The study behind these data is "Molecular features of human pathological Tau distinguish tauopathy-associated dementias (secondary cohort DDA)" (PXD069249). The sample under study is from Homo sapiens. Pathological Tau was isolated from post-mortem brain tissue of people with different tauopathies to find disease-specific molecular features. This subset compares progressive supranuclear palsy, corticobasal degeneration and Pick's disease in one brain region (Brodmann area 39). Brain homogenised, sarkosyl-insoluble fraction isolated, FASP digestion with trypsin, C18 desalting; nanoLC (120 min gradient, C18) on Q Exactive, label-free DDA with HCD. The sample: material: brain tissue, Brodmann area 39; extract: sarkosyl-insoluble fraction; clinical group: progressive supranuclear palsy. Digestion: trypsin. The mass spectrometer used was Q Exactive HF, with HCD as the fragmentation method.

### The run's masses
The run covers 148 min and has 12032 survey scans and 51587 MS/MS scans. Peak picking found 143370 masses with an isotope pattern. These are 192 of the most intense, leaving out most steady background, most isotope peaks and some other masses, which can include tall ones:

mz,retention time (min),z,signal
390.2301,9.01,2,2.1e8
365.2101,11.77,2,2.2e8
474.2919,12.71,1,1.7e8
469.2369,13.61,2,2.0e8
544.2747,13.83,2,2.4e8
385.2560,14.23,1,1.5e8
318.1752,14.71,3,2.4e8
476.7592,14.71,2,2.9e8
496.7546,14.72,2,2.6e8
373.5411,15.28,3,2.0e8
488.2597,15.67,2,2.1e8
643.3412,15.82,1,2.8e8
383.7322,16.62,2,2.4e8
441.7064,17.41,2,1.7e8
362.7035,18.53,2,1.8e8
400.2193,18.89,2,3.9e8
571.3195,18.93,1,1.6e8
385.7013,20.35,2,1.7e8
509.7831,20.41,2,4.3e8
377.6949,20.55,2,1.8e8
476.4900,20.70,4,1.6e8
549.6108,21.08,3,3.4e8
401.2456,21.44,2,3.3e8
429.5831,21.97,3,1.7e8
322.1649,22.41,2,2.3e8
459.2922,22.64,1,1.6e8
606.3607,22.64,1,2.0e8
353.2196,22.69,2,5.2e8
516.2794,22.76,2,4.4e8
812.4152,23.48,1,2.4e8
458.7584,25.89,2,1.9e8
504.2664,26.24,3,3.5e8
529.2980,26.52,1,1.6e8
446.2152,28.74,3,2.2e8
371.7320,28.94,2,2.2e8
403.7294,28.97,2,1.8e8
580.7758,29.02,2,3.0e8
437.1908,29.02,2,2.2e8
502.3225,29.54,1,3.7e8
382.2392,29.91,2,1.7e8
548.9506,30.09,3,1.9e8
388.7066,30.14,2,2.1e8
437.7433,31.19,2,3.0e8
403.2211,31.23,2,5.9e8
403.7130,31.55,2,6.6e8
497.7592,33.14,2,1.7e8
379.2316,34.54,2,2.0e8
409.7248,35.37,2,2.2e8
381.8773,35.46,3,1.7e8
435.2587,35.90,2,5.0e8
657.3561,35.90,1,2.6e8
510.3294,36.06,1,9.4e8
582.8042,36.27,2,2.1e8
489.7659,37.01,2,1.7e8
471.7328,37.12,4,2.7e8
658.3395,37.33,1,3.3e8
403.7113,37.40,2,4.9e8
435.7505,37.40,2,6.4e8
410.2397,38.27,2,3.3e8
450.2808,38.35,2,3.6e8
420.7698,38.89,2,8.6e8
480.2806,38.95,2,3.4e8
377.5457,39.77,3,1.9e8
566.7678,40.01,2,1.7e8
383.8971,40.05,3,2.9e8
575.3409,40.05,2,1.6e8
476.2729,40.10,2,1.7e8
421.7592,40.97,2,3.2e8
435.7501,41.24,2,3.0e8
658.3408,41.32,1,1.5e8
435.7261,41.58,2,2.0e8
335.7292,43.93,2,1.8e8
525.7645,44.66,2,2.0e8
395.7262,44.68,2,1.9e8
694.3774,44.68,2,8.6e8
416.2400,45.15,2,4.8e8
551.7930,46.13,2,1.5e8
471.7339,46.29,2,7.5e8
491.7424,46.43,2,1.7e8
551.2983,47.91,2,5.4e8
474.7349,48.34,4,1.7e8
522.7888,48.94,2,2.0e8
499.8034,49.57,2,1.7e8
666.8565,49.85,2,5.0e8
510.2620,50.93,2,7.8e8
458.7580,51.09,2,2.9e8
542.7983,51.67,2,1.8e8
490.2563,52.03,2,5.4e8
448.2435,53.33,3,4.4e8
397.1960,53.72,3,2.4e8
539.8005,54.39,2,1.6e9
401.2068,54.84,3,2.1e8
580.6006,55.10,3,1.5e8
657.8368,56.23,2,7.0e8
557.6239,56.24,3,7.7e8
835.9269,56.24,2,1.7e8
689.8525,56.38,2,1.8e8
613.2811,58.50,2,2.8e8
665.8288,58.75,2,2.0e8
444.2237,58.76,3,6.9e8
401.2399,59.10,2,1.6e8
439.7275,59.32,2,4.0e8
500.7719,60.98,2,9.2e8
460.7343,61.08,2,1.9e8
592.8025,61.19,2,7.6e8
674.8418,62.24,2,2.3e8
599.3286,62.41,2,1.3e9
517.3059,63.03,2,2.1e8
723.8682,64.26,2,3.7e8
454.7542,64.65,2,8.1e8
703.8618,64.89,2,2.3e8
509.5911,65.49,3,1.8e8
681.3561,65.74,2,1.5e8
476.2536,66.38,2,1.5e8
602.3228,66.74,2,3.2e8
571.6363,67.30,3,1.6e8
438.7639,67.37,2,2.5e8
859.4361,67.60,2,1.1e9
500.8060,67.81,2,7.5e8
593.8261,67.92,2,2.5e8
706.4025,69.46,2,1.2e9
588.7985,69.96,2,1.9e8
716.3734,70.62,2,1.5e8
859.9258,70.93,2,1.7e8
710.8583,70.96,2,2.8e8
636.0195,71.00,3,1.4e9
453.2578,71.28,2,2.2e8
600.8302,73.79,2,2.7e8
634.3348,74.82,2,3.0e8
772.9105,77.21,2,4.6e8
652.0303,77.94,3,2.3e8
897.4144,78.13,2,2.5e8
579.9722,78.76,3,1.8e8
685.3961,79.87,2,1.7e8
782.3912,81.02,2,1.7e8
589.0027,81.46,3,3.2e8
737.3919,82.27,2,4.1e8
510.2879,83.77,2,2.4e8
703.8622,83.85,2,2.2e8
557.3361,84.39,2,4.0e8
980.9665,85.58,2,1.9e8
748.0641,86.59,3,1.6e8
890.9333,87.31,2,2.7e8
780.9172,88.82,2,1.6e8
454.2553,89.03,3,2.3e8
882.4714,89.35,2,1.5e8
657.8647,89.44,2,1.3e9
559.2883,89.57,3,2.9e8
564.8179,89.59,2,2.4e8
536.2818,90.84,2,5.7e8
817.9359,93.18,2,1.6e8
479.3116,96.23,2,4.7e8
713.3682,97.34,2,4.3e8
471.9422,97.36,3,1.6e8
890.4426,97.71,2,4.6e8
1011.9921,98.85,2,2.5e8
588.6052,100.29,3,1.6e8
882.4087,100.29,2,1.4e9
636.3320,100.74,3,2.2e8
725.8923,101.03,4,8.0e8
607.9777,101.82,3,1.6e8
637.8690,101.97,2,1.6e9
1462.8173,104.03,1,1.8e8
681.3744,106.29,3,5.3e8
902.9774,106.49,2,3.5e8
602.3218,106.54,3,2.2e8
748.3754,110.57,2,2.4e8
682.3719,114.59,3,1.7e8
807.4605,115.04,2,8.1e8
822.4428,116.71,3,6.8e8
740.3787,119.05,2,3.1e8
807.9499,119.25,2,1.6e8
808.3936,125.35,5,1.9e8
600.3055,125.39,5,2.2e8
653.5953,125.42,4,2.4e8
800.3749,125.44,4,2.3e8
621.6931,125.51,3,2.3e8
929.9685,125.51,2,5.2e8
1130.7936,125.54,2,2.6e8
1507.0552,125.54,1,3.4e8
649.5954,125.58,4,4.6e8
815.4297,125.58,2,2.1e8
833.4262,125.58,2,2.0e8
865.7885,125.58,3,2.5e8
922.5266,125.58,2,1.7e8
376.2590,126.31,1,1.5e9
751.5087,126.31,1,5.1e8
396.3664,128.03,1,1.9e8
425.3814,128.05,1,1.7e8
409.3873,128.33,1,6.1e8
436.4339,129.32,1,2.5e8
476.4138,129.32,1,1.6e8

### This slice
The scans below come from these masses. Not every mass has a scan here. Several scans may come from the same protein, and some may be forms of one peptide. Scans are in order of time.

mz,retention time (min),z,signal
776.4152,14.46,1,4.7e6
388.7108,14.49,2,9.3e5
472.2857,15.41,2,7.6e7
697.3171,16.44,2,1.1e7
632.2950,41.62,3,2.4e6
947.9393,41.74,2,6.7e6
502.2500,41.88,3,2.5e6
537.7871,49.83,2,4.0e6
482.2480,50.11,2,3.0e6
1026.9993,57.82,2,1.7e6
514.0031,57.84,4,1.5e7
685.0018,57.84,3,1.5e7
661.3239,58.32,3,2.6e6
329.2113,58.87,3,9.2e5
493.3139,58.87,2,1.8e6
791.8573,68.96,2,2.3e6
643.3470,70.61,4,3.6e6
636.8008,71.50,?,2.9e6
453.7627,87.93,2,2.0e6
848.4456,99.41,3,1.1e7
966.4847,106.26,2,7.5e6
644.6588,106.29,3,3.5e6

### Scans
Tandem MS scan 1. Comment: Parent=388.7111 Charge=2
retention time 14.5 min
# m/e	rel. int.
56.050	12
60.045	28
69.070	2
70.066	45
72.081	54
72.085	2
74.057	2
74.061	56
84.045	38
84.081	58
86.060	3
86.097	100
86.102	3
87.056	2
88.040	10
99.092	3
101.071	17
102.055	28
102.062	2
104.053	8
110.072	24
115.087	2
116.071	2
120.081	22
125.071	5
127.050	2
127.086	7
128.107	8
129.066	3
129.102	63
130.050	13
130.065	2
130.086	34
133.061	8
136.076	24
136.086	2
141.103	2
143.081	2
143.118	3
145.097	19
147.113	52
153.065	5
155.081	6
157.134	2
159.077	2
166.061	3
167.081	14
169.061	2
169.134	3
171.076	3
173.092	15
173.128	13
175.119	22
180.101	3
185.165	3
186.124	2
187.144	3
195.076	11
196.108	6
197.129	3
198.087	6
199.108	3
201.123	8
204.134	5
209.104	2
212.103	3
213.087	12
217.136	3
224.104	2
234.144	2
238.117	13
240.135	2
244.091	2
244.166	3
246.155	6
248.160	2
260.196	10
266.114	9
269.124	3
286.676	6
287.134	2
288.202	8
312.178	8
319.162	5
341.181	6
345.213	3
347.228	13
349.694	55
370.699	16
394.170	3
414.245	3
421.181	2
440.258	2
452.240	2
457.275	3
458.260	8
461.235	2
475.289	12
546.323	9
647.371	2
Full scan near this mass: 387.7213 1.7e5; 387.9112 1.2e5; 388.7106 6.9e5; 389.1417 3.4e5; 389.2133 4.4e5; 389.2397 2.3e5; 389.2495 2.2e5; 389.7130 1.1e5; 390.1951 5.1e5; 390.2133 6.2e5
Assignment: [+42.0106]-STAQSLK
Assignment confidence: 99%
Matched peaks:
60.045  imm(S)
74.061  imm(T)
84.045  imm(Q-NH3)
84.081  imm(K-NH3)
86.097  imm(L/I)
101.071  imm(Q)
102.055  a1
129.102  y1-H2O
130.050  b1
130.086  y1-NH3
147.113  y1
213.087  b2-H2O
260.196  y2
269.124  int. AQS-H2O
287.134  int. AQS
347.228  y3
457.275  y4-H2O
458.260  y4-NH3
475.289  y4
546.323  y5
647.371  y6

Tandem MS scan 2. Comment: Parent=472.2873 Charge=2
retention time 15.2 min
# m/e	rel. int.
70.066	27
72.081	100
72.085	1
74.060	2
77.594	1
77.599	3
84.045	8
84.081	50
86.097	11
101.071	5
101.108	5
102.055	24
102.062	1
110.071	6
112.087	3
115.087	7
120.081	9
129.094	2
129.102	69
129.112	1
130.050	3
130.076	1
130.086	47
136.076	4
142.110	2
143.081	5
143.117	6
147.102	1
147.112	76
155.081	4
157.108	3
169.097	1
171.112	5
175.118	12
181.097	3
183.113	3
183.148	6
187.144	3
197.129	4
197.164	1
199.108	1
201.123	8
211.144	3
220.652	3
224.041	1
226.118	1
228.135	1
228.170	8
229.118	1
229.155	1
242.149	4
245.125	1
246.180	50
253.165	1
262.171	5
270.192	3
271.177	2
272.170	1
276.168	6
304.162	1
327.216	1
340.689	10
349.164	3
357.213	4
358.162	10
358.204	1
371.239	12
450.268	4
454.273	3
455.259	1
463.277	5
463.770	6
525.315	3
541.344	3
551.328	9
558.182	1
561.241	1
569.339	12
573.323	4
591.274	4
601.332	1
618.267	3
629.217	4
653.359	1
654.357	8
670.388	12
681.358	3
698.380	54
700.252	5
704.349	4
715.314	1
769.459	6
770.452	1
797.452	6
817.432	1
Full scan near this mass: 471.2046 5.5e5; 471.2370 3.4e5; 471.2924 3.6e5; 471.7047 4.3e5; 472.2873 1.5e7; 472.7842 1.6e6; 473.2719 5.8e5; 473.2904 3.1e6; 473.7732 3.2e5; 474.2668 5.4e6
Assignment: RLTGLLDR
Assignment confidence: 65%
Alternative assignments: IRAVTIDR (10%)
Another sequence also explains some of the peaks.
Matched peaks for the leading candidate:
74.060  imm(T)
86.097  imm(L/I)
112.087  imm(R-NH3)
129.112  a1
157.108  y1-H2O
175.118  y1
253.165  b2-NH3
262.171  b5-H2O 2+
270.192  b2
271.177  b5 2+
371.239  b3
463.277  precursor-H2O 2+
463.770  precursor-NH3 2+
541.344  b5
769.459  b7

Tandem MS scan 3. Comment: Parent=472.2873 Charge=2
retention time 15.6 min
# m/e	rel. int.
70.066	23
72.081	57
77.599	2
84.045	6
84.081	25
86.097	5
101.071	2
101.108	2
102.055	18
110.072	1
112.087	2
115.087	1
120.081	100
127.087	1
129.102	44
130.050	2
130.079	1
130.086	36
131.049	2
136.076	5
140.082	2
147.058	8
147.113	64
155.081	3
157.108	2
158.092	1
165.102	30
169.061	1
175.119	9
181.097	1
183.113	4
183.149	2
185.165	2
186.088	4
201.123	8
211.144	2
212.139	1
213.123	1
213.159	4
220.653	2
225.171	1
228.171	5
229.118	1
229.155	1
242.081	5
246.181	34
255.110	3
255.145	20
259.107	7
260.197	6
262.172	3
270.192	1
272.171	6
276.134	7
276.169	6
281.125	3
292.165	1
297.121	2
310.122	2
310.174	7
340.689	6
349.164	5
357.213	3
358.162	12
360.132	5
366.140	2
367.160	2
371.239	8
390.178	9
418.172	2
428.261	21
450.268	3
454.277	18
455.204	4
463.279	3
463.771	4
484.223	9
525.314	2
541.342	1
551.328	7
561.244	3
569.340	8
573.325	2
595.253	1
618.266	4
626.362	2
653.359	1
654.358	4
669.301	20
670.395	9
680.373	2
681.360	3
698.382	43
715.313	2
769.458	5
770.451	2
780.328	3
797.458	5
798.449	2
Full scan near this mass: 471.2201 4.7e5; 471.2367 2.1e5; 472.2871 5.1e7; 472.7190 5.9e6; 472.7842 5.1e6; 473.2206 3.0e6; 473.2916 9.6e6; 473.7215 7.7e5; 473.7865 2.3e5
Assignment: RLTGLLDR
Assignment confidence: 90%
Matched peaks:
86.097  imm(L/I)
112.087  imm(R-NH3)
157.108  y1-H2O
158.092  y1-NH3
175.119  y1
262.172  b5-H2O 2+
270.192  b2
371.239  b3
428.261  b4
463.279  precursor-H2O 2+
463.771  precursor-NH3 2+
541.342  b5
769.458  b7

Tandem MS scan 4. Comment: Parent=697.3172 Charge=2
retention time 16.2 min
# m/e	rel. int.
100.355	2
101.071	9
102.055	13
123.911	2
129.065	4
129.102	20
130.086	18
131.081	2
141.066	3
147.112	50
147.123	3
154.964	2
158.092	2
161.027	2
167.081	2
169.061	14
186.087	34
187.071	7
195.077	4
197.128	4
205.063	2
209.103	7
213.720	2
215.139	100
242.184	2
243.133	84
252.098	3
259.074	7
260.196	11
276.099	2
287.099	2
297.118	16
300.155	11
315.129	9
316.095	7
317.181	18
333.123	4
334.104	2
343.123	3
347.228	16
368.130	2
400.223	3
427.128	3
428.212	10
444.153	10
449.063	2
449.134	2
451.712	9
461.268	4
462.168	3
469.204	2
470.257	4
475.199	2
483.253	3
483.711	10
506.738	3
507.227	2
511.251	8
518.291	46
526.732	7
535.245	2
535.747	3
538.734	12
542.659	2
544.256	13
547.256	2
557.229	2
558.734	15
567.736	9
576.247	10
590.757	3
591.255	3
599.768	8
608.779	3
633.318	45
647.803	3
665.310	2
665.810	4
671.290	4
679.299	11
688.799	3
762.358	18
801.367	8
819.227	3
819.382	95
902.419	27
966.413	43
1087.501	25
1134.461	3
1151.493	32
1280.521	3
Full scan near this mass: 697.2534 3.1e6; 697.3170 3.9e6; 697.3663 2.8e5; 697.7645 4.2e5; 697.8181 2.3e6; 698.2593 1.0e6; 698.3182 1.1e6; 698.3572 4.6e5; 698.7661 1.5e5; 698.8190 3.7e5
Assignment: LEGQM[+15.9949]GEDGNSIK
Assignment confidence: 99%
Matched peaks:
101.071  imm(Q)
102.055  imm(E)
129.102  y1-H2O
130.086  y1-NH3
147.112  y1
158.092  int. GQ-CO
169.061  int. EG-H2O
186.087  int. GQ
187.071  int. EG
205.063  int. M[+15.9949]G
215.139  a2
242.184  y2-H2O
243.133  b2
260.196  y2
276.099  int. QM[+15.9949]
287.099  int. DGN
297.118  int. EGQ-H2O
300.155  b3
315.129  int. EGQ
316.095  int. M[+15.9949]GE-H2O
333.123  int. GQM[+15.9949]
334.104  int. M[+15.9949]GE
347.228  y3
428.212  b4
449.134  int. M[+15.9949]GED
451.712  y9-CH4SO 2+
461.268  y4
475.199  y9-NH3 2+
483.711  y9 2+
511.251  b5-CH4SO
518.291  y5
538.734  y10-H2O 2+
544.256  y11-CH4SO 2+
557.229  b5-H2O
567.736  y11-NH3 2+
576.247  y11 2+
633.318  y6
665.310  precursor-CH4SO 2+
688.799  precursor-NH3 2+
762.358  y7
801.367  y8-H2O
819.382  y8
902.419  y9-CH4SO
966.413  y9
1087.501  y11-CH4SO
1134.461  y11-NH3
1151.493  y11
1280.521  y12

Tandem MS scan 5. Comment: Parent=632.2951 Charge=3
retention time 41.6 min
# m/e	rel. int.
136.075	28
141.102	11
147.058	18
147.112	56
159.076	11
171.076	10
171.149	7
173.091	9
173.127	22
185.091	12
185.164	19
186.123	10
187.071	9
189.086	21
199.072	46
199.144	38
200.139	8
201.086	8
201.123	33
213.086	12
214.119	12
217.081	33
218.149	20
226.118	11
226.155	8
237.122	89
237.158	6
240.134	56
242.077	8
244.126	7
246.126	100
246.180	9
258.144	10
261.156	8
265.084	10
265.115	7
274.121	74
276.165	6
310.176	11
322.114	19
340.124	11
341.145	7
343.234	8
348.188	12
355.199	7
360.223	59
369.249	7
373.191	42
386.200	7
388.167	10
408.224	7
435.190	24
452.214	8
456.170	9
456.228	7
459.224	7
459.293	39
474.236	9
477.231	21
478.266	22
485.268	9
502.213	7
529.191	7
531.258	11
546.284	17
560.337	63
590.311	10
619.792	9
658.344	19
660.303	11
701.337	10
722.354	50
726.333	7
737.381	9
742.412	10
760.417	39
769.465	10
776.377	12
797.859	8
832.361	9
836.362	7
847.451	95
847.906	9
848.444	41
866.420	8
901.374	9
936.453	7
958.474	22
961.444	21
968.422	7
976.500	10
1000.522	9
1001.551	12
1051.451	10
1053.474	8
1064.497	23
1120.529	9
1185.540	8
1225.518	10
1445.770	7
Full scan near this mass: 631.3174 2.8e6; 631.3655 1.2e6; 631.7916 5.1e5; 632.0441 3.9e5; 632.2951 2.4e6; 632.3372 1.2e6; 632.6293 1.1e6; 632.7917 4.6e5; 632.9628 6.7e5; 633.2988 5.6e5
Assignment: C[+71.0371]VVTGEDGSESEATVNVK
Assignment confidence: 99%
Matched peaks:
147.058  a1
147.112  y1
240.134  int. VTG-H2O
246.126  a2
246.180  y2
258.144  int. VTG
274.121  b2
360.223  y3
373.191  b3
386.200  int. ATVN
456.228  b4-H2O
459.293  y4
474.236  b4
531.258  b5
560.337  y5
660.303  b6
742.412  y7-H2O
760.417  y7
832.361  b8
847.451  y8
901.374  b9-H2O
958.474  y9-H2O
976.500  y9
1120.529  y11

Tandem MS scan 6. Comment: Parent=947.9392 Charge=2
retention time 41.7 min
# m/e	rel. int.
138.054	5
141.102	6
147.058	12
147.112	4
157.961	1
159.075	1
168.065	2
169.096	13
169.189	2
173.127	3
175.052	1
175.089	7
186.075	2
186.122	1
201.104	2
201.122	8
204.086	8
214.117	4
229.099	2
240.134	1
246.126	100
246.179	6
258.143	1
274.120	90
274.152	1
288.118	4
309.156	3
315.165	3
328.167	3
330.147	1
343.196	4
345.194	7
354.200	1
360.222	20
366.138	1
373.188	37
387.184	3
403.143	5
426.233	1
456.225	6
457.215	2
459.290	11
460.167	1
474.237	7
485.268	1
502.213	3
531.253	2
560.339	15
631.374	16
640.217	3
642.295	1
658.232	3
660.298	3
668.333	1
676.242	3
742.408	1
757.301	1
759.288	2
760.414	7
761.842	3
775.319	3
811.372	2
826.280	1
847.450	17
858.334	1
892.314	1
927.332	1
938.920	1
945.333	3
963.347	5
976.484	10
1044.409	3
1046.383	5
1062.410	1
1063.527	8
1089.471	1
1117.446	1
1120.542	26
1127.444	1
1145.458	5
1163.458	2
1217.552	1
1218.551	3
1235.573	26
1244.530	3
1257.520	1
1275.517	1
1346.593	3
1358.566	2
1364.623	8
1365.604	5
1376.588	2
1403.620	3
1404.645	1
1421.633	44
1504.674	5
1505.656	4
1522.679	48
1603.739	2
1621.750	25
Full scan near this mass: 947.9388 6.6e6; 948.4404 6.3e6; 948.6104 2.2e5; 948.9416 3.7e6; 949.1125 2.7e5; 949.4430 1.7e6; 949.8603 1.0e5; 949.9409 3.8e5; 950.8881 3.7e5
The same neutral mass as scan 5, in a different charge state and at about the same time. Recurring here: that scan's y2, y3, y4, y5, y7, y8, y9 and y11.
Assignment: C[+71.0371]VVTGEDGSESEATVNVK
Assignment confidence: 99%
Matched peaks:
147.058  a1
147.112  y1
159.075  int. TG
173.127  int. VT-CO
186.122  int. VN-CO
201.122  int. VT
214.117  int. VN
240.134  int. VTG-H2O
246.126  a2
246.179  y2
258.143  int. VTG
274.120  b2
288.118  int. TGE
315.165  int. TVN
343.196  y3-NH3
345.194  a3
360.222  y3
373.188  b3
387.184  int. VTGE
403.143  int. TGED
456.225  b4-H2O
459.290  y4
474.237  b4
531.253  b5
560.339  y5
631.374  y6
642.295  b6-H2O
660.298  b6
742.408  y7-H2O
760.414  y7
761.842  y15 2+
775.319  b7
811.372  y16 2+
847.450  y8
938.920  precursor-H2O 2+
976.484  y9
1063.527  y10
1117.446  b11-H2O
1120.542  y11
1217.552  y12-H2O
1218.551  y12-NH3
1235.573  y12
1346.593  y13-H2O
1364.623  y13
1403.620  y14-H2O
1421.633  y14
1504.674  y15-H2O
1505.656  y15-NH3
1522.679  y15
1603.739  y16-H2O
1621.750  y16

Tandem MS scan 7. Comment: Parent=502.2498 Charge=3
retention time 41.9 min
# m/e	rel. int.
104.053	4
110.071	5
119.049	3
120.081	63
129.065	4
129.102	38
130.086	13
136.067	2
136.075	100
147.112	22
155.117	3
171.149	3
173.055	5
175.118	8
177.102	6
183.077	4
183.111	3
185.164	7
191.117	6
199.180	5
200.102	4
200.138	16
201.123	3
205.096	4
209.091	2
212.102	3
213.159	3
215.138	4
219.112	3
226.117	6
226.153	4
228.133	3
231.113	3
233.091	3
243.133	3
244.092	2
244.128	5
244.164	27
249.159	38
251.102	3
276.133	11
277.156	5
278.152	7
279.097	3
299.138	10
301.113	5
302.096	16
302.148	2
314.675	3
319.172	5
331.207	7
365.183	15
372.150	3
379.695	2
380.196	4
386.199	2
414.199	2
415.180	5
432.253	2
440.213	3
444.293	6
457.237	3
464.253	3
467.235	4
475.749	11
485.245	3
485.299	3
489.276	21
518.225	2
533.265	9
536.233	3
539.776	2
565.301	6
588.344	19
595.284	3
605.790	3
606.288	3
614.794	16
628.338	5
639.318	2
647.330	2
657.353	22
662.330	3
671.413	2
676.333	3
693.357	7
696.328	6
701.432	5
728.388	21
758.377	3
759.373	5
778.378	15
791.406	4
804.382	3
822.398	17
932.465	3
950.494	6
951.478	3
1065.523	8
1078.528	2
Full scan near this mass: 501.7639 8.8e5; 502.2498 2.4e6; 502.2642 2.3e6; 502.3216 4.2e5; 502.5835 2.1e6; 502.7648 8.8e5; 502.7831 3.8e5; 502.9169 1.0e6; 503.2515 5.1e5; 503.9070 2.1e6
Assignment: LYYDKEQTVSMK
Assignment confidence: 99%
Matched peaks:
104.053  imm(M)
129.102  y1-H2O
130.086  y1-NH3
136.075  imm(Y)
147.112  y1
249.159  a2
277.156  b2
278.152  y2
365.183  y3
386.199  int. KEQ
440.213  b3
464.253  y4
467.235  y8-NH3 2+
475.749  y8 2+
533.265  y9 2+
536.233  int. YDKE
565.301  y5
605.790  b10-NH3 2+
606.288  y10-NH3 2+
614.794  y10 2+
676.333  y6-NH3
693.357  y6
696.328  y11 2+
804.382  y7-H2O
822.398  y7
950.494  y8
1065.523  y9

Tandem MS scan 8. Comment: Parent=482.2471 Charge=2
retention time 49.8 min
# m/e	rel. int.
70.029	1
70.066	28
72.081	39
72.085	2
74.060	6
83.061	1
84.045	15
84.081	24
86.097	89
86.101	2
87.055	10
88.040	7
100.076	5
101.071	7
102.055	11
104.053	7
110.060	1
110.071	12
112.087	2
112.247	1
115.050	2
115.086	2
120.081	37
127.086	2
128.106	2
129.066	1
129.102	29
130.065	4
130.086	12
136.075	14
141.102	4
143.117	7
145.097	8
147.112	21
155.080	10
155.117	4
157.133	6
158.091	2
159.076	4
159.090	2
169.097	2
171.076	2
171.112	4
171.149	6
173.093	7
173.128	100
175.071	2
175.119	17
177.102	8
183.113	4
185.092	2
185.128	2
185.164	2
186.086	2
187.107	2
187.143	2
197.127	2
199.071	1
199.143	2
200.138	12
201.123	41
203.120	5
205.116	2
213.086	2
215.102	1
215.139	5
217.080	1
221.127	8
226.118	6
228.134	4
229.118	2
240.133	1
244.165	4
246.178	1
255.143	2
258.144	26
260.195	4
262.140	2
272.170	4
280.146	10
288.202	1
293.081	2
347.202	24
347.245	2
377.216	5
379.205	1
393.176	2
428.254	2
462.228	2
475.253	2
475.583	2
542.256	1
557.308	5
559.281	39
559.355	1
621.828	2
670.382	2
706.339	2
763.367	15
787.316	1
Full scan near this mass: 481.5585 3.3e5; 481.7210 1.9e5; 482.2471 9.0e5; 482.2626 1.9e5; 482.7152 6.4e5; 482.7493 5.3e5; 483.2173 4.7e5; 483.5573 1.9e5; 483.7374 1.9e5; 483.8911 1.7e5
Assignment: SLGFPDATR
Assignment confidence: 99%
Matched peaks:
70.066  imm(P)
74.060  imm(T)
86.097  imm(L/I)
88.040  imm(D)
112.087  imm(R-NH3)
120.081  imm(F)
143.117  int. LG-CO
145.097  int. AT-CO
155.080  int. AT-H2O
158.091  y1-NH3
171.112  int. LG
173.093  int. AT
173.128  a2
175.119  y1
183.113  b2-H2O
185.092  int. PD-CO
201.123  b2
213.086  int. PD
240.133  b3-H2O
258.144  b3
280.146  y5 2+
347.202  y3
462.228  y4
542.256  y5-NH3
559.281  y5
763.367  y7

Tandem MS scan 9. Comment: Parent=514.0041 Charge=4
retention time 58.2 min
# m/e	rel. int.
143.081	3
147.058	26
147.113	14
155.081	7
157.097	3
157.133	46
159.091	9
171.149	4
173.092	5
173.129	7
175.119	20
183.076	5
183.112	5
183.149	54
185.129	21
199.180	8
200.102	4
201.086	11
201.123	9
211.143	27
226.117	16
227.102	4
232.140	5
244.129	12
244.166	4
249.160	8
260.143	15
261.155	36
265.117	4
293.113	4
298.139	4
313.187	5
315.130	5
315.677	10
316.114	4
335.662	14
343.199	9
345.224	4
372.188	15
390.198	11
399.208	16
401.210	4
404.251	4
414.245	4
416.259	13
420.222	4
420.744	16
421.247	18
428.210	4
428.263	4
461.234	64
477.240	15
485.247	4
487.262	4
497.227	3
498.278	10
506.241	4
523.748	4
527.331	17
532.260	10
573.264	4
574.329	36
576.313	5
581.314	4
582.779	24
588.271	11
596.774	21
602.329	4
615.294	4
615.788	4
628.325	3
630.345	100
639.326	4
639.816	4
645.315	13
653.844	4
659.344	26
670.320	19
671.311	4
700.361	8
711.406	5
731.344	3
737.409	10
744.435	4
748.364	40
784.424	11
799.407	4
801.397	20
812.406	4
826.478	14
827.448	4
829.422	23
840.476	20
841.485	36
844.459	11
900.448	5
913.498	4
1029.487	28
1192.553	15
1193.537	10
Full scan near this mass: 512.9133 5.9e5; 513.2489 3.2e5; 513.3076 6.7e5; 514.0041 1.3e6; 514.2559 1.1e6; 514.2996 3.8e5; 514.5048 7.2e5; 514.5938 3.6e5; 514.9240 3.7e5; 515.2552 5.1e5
Assignment: KVDKNDEAEYIC[+71.0371]IAENK
Assignment confidence: 99%
Matched peaks:
147.113  y1
211.143  b2-NH3
244.129  y2-NH3
261.155  y2
315.130  int. AEN
316.114  int. DEA
343.199  b3
372.188  y3-H2O
390.198  y3
461.234  y4
506.241  b9-H2O 2+
574.329  y5
588.271  b10-NH3 2+
596.774  b10 2+
700.361  b6
731.344  y6-NH3
748.364  y6
900.448  b8
1029.487  b9
1192.553  b10

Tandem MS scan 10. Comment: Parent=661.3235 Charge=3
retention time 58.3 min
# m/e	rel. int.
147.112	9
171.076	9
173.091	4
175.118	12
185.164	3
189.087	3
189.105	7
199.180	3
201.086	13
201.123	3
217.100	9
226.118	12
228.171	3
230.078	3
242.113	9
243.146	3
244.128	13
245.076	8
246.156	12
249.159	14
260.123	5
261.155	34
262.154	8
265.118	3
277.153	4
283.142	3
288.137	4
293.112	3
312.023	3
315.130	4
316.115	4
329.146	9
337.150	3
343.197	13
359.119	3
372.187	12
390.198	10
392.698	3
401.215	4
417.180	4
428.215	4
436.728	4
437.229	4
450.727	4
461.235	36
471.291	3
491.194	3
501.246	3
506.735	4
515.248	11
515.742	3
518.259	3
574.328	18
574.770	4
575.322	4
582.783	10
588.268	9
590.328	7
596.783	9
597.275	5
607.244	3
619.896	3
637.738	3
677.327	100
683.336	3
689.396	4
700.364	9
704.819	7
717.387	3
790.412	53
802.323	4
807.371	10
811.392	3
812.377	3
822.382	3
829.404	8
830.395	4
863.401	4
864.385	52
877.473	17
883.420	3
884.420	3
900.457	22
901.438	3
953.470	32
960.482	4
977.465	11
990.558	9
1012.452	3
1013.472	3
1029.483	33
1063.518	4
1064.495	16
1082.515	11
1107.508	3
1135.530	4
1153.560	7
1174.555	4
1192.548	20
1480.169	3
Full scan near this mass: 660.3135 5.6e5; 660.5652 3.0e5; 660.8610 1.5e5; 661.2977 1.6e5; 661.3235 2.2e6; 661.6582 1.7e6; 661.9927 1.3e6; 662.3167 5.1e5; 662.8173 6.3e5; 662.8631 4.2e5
Against scan 9, the neutral mass is about 71.04 Da lighter. Shared peaks include that scan's b9, b10, b10 2+, y1, y2, y3, y4 and y5. Shifted by that mass: that scan's y6 to 677.327.
Assignment: KVDKNDEAEYICIAENK
Assignment confidence: 99%
Matched peaks:
147.112  y1
173.091  int. EA-CO
189.105  int. IC-CO
201.086  int. EA
217.100  int. IC
228.171  b2
230.078  int. ND
243.146  y2-H2O
244.128  y2-NH3
245.076  int. DE
249.159  int. YI-CO
261.155  y2
265.118  int. EY-CO
277.153  int. YI
288.137  int. CIA
293.112  int. EY
315.130  int. AEN
316.115  int. DEA
343.197  b3
359.119  int. NDE
372.187  y3-H2O
390.198  y3
417.180  int. CIAE
428.215  int. IAEN
450.727  b8 2+
461.235  y4
471.291  b4
506.735  b9-NH3 2+
515.248  b9 2+
574.328  y5
588.268  b10-NH3 2+
596.783  b10 2+
677.327  y6
683.336  b6-NH3
700.364  b6
704.819  b12 2+
790.412  y7
811.392  b7-H2O
812.377  b7-NH3
829.404  b7
883.420  b8-NH3
884.420  b8-NH3 13C
900.457  b8
953.470  y8
1012.452  b9-NH3
1029.483  b9
1064.495  y9-H2O
1082.515  y9
1135.530  y10-H2O
1153.560  y10
1174.555  b10-H2O
1192.548  b10

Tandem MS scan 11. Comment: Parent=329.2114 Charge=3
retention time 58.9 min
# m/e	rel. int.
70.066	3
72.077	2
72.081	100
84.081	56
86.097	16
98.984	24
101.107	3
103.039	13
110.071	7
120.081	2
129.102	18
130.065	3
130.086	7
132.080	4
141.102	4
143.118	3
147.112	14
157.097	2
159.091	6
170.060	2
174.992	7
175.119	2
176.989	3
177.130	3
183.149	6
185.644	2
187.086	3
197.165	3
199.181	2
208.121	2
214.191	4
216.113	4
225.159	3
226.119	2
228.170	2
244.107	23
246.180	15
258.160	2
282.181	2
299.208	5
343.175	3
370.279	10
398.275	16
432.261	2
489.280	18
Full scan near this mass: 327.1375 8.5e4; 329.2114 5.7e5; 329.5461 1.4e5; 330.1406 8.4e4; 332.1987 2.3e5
Assignment: KIGVVGWVK
Assignment confidence: 99%
Matched peaks:
72.081  imm(V)
84.081  imm(K-NH3)
86.097  imm(L/I)
101.107  a1
129.102  y1-H2O
130.086  y1-NH3
141.102  b3-H2O 2+
147.112  y1
157.097  int. GV
159.091  imm(W)
208.121  y3-NH3 2+
214.191  a2
216.113  int. GW-CO
225.159  b2-NH3
228.170  y2-H2O
244.107  int. GW
246.180  y2
282.181  b3-NH3
299.208  b3
343.175  int. VGW
370.279  a4
398.275  b4
432.261  y3
489.280  y4

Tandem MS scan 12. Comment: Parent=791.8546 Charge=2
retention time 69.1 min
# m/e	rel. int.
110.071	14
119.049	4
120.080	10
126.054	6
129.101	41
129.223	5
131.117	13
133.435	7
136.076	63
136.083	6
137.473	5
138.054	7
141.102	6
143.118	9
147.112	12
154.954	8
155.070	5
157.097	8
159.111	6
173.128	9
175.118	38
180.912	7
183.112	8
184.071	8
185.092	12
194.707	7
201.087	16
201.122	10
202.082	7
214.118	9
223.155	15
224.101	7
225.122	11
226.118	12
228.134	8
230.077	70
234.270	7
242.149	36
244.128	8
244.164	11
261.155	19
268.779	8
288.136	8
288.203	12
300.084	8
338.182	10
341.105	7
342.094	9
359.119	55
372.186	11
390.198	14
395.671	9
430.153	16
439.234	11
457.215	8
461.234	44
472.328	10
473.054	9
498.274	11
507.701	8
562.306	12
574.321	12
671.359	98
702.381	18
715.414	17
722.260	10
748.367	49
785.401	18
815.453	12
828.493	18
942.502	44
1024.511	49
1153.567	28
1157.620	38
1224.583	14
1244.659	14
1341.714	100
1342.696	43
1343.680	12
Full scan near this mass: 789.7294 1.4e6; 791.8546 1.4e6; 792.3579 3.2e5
Against scan 10, the neutral mass is about 399.25 Da lighter. Shared peaks include scan 10's y1, y2, y3, y4 and y5. Moved by the same mass: that scan's b7 to 430.153 (b4 here).
Assignment: NDEAEYIC[+71.0371]IAENK
Assignment confidence: 99%
Matched peaks:
129.101  y1-H2O
136.076  imm(Y)
147.112  y1
202.082  a2
230.077  b2
244.128  y2-NH3
261.155  y2
341.105  b3-H2O
342.094  b3-NH3
359.119  b3
372.186  y3-H2O
390.198  y3
430.153  b4
461.234  y4
574.321  y5
722.260  b6
748.367  y6
1024.511  y8
1153.567  y9
1224.583  y10

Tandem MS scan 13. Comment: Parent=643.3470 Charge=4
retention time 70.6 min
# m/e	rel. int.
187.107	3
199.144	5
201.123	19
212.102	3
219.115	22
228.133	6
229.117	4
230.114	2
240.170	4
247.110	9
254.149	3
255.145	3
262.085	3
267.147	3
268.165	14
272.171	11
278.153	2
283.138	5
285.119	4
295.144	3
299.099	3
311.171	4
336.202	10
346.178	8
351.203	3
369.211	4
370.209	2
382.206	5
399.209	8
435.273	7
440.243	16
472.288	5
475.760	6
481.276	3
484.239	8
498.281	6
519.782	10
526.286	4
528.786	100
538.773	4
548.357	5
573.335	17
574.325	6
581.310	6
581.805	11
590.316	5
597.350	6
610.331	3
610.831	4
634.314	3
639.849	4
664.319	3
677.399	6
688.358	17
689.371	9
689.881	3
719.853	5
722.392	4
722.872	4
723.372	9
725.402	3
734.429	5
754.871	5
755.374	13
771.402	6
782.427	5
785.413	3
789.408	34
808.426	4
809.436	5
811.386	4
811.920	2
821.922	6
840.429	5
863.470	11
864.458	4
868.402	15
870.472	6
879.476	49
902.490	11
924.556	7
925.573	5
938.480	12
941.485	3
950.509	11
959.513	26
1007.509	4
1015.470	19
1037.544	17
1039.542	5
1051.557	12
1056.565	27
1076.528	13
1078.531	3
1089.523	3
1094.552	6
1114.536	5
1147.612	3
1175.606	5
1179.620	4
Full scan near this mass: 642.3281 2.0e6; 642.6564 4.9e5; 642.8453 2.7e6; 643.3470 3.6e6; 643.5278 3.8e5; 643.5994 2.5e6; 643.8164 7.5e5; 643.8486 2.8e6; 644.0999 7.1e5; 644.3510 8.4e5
Assignment: VVHVLEGESGSVVVQTAPGQVVSHR
Assignment confidence: 99%
Matched peaks:
199.144  b2
283.138  int. PGQ
336.202  b3
382.206  int. PGQV
399.209  y3
435.273  b4
440.243  y8 2+
475.760  b9 2+
481.276  int. PGQVV
498.281  y4
526.286  y10 2+
538.773  b11-H2O 2+
548.357  b5
581.310  y11-H2O 2+
581.805  y11-NH3 2+
590.316  y11 2+
597.350  y5
639.849  y12 2+
677.399  b6
689.371  y13 2+
725.402  y6
734.429  b7
782.427  y7
863.470  b8
879.476  y8
938.480  y19-H2O 2+
950.509  b9
1007.509  b10
1051.557  y10
1076.528  b11-H2O
1094.552  b11
1175.606  b12-H2O
1179.620  y11
Looks chimeric with: TAVFGFETSEAK, 2+, precursor 643.82. Ions: y6 664.319, y7 811.386, y8 868.402, y9 1015.470, y10 1114.536

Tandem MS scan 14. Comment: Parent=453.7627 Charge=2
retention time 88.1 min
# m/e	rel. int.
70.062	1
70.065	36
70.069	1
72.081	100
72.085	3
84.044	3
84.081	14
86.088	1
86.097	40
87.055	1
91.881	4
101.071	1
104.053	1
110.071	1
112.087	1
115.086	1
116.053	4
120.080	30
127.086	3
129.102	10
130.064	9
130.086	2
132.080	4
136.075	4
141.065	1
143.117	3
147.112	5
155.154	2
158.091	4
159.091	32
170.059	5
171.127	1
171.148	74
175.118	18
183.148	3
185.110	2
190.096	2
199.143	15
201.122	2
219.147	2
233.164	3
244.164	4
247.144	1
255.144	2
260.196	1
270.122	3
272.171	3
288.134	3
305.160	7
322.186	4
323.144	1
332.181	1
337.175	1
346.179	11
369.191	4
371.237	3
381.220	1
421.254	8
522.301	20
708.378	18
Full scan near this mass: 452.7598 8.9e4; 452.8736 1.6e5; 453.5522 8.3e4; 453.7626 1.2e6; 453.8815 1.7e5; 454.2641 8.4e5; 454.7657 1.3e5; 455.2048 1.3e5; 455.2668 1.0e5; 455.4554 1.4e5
Assignment: VVWTVFR
Assignment confidence: 99%
Matched peaks:
72.081  imm(V)
112.087  imm(R-NH3)
120.080  imm(F)
158.091  y1-NH3
159.091  imm(W)
171.148  a2
175.118  y1
199.143  b2
201.122  int. TV
219.147  int. VF-CO
247.144  int. VF
270.122  int. WT-H2O
288.134  int. WT
305.160  y2-NH3
322.186  y2
346.179  y5-NH3 2+
421.254  y3
522.301  y4
708.378  y5

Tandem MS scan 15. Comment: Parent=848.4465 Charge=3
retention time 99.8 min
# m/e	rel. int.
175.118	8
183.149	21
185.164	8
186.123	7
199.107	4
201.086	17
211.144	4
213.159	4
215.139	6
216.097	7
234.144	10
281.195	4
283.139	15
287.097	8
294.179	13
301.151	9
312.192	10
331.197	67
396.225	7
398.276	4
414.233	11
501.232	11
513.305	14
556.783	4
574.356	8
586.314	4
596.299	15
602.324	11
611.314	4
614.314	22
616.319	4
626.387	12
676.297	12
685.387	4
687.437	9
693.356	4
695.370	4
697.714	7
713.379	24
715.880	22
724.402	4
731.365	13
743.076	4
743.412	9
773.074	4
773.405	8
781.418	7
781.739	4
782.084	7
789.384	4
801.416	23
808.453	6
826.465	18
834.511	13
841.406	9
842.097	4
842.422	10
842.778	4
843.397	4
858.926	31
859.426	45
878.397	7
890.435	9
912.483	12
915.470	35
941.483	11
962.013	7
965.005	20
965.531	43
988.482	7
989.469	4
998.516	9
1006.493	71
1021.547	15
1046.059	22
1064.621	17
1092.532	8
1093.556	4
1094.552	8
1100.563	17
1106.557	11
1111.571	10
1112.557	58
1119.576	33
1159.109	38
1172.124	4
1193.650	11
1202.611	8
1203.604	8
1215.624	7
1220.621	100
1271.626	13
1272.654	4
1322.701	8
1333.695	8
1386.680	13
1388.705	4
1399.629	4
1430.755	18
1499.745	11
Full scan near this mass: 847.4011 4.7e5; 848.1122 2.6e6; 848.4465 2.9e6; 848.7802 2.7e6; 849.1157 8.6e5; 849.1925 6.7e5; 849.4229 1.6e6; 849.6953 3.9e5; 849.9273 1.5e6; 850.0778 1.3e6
Assignment: not identified

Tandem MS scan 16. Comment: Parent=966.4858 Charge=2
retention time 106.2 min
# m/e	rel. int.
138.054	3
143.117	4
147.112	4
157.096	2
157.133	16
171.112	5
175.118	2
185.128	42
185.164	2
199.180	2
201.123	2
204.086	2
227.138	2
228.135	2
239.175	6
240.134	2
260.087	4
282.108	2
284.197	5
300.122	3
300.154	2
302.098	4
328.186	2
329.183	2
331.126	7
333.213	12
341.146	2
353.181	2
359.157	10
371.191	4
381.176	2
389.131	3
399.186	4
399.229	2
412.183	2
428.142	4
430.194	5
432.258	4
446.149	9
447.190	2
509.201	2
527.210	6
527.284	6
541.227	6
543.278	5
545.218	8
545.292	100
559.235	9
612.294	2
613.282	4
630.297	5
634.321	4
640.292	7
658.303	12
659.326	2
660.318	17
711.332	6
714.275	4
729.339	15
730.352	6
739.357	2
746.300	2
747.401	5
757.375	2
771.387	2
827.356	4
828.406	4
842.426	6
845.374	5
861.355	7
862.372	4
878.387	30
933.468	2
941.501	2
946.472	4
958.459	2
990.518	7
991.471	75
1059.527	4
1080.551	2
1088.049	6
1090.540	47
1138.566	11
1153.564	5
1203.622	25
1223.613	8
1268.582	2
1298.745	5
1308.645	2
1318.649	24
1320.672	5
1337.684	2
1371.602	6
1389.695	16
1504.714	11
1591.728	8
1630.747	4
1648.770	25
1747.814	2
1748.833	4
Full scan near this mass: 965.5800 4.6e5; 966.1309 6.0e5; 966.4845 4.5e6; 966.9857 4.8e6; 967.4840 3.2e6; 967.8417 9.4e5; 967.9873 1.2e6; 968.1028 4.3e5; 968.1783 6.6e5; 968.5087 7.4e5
Assignment: IAVGGFRAGSC[+71.0371]GRSFGYR
Assignment confidence: 90%
Matched peaks:
157.133  a2
175.118  y1
185.128  b2
284.197  b3
842.426  y7
1090.540  b11
1591.728  y14
1630.747  y15-H2O
1648.770  y15
1747.814  y16
1748.833  y16 13C

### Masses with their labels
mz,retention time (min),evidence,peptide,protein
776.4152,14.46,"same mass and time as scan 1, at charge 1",[+42.0106]-STAQSLK,ACYP2
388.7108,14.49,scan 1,[+42.0106]-STAQSLK,ACYP2
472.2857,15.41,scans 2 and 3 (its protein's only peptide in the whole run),RLTGLLDR,ALPK3 (rests on one peptide)
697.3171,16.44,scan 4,LEGQM[+15.9949]GEDGNSIK,NCAM1
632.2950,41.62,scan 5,C[+71.0371]VVTGEDGSESEATVNVK,NCAM1
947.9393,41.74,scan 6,C[+71.0371]VVTGEDGSESEATVNVK,NCAM1
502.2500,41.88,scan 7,LYYDKEQTVSMK,CA4
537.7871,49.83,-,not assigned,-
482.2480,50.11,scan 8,SLGFPDATR,HAPLN4
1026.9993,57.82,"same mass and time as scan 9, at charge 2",KVDKNDEAEYIC[+71.0371]IAENK,NCAM1
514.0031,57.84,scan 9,KVDKNDEAEYIC[+71.0371]IAENK,NCAM1
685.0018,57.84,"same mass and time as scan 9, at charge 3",KVDKNDEAEYIC[+71.0371]IAENK,NCAM1
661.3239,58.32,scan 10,KVDKNDEAEYICIAENK,NCAM1
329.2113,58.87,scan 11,KIGVVGWVK,ACYP2
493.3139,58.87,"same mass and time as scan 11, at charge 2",KIGVVGWVK,ACYP2
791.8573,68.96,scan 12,NDEAEYIC[+71.0371]IAENK,NCAM1
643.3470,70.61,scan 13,VVHVLEGESGSVVVQTAPGQVVSHR,HAPLN4
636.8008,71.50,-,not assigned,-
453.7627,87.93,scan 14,VVWTVFR,CA4
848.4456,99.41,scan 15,not assigned,-
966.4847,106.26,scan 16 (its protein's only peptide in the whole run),IAVGGFRAGSC[+71.0371]GRSFGYR,"KRT85 (or a close relative), a contaminant (rests on one peptide)"
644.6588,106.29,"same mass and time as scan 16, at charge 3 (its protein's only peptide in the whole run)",IAVGGFRAGSC[+71.0371]GRSFGYR,"KRT85 (or a close relative), a contaminant (rests on one peptide)"

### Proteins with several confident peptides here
- Scans 1 and 11: 2 peptides of Acylphosphatase-2 (ACYP2, P14621). These scans cover residues 2-8 and 33-41 of its 99 residues.
- Scans 4, 5, 6, 9, 10 and 12: 4 peptides of Neural cell adhesion molecule 1 (NCAM1, P13591). These scans cover residues 96-113, 276-292 and 617-629 of its 858 residues.
- Scans 7 and 14: 2 peptides of Carbonic anhydrase 4 (CA4, P22748). These scans cover residues 233-239 and 256-267 of its 312 residues.
- Scans 8 and 13: 2 peptides of Hyaluronan and proteoglycan link protein 4 (HAPLN4, Q86UW8). These scans cover residues 36-60 and 348-356 of its 402 residues.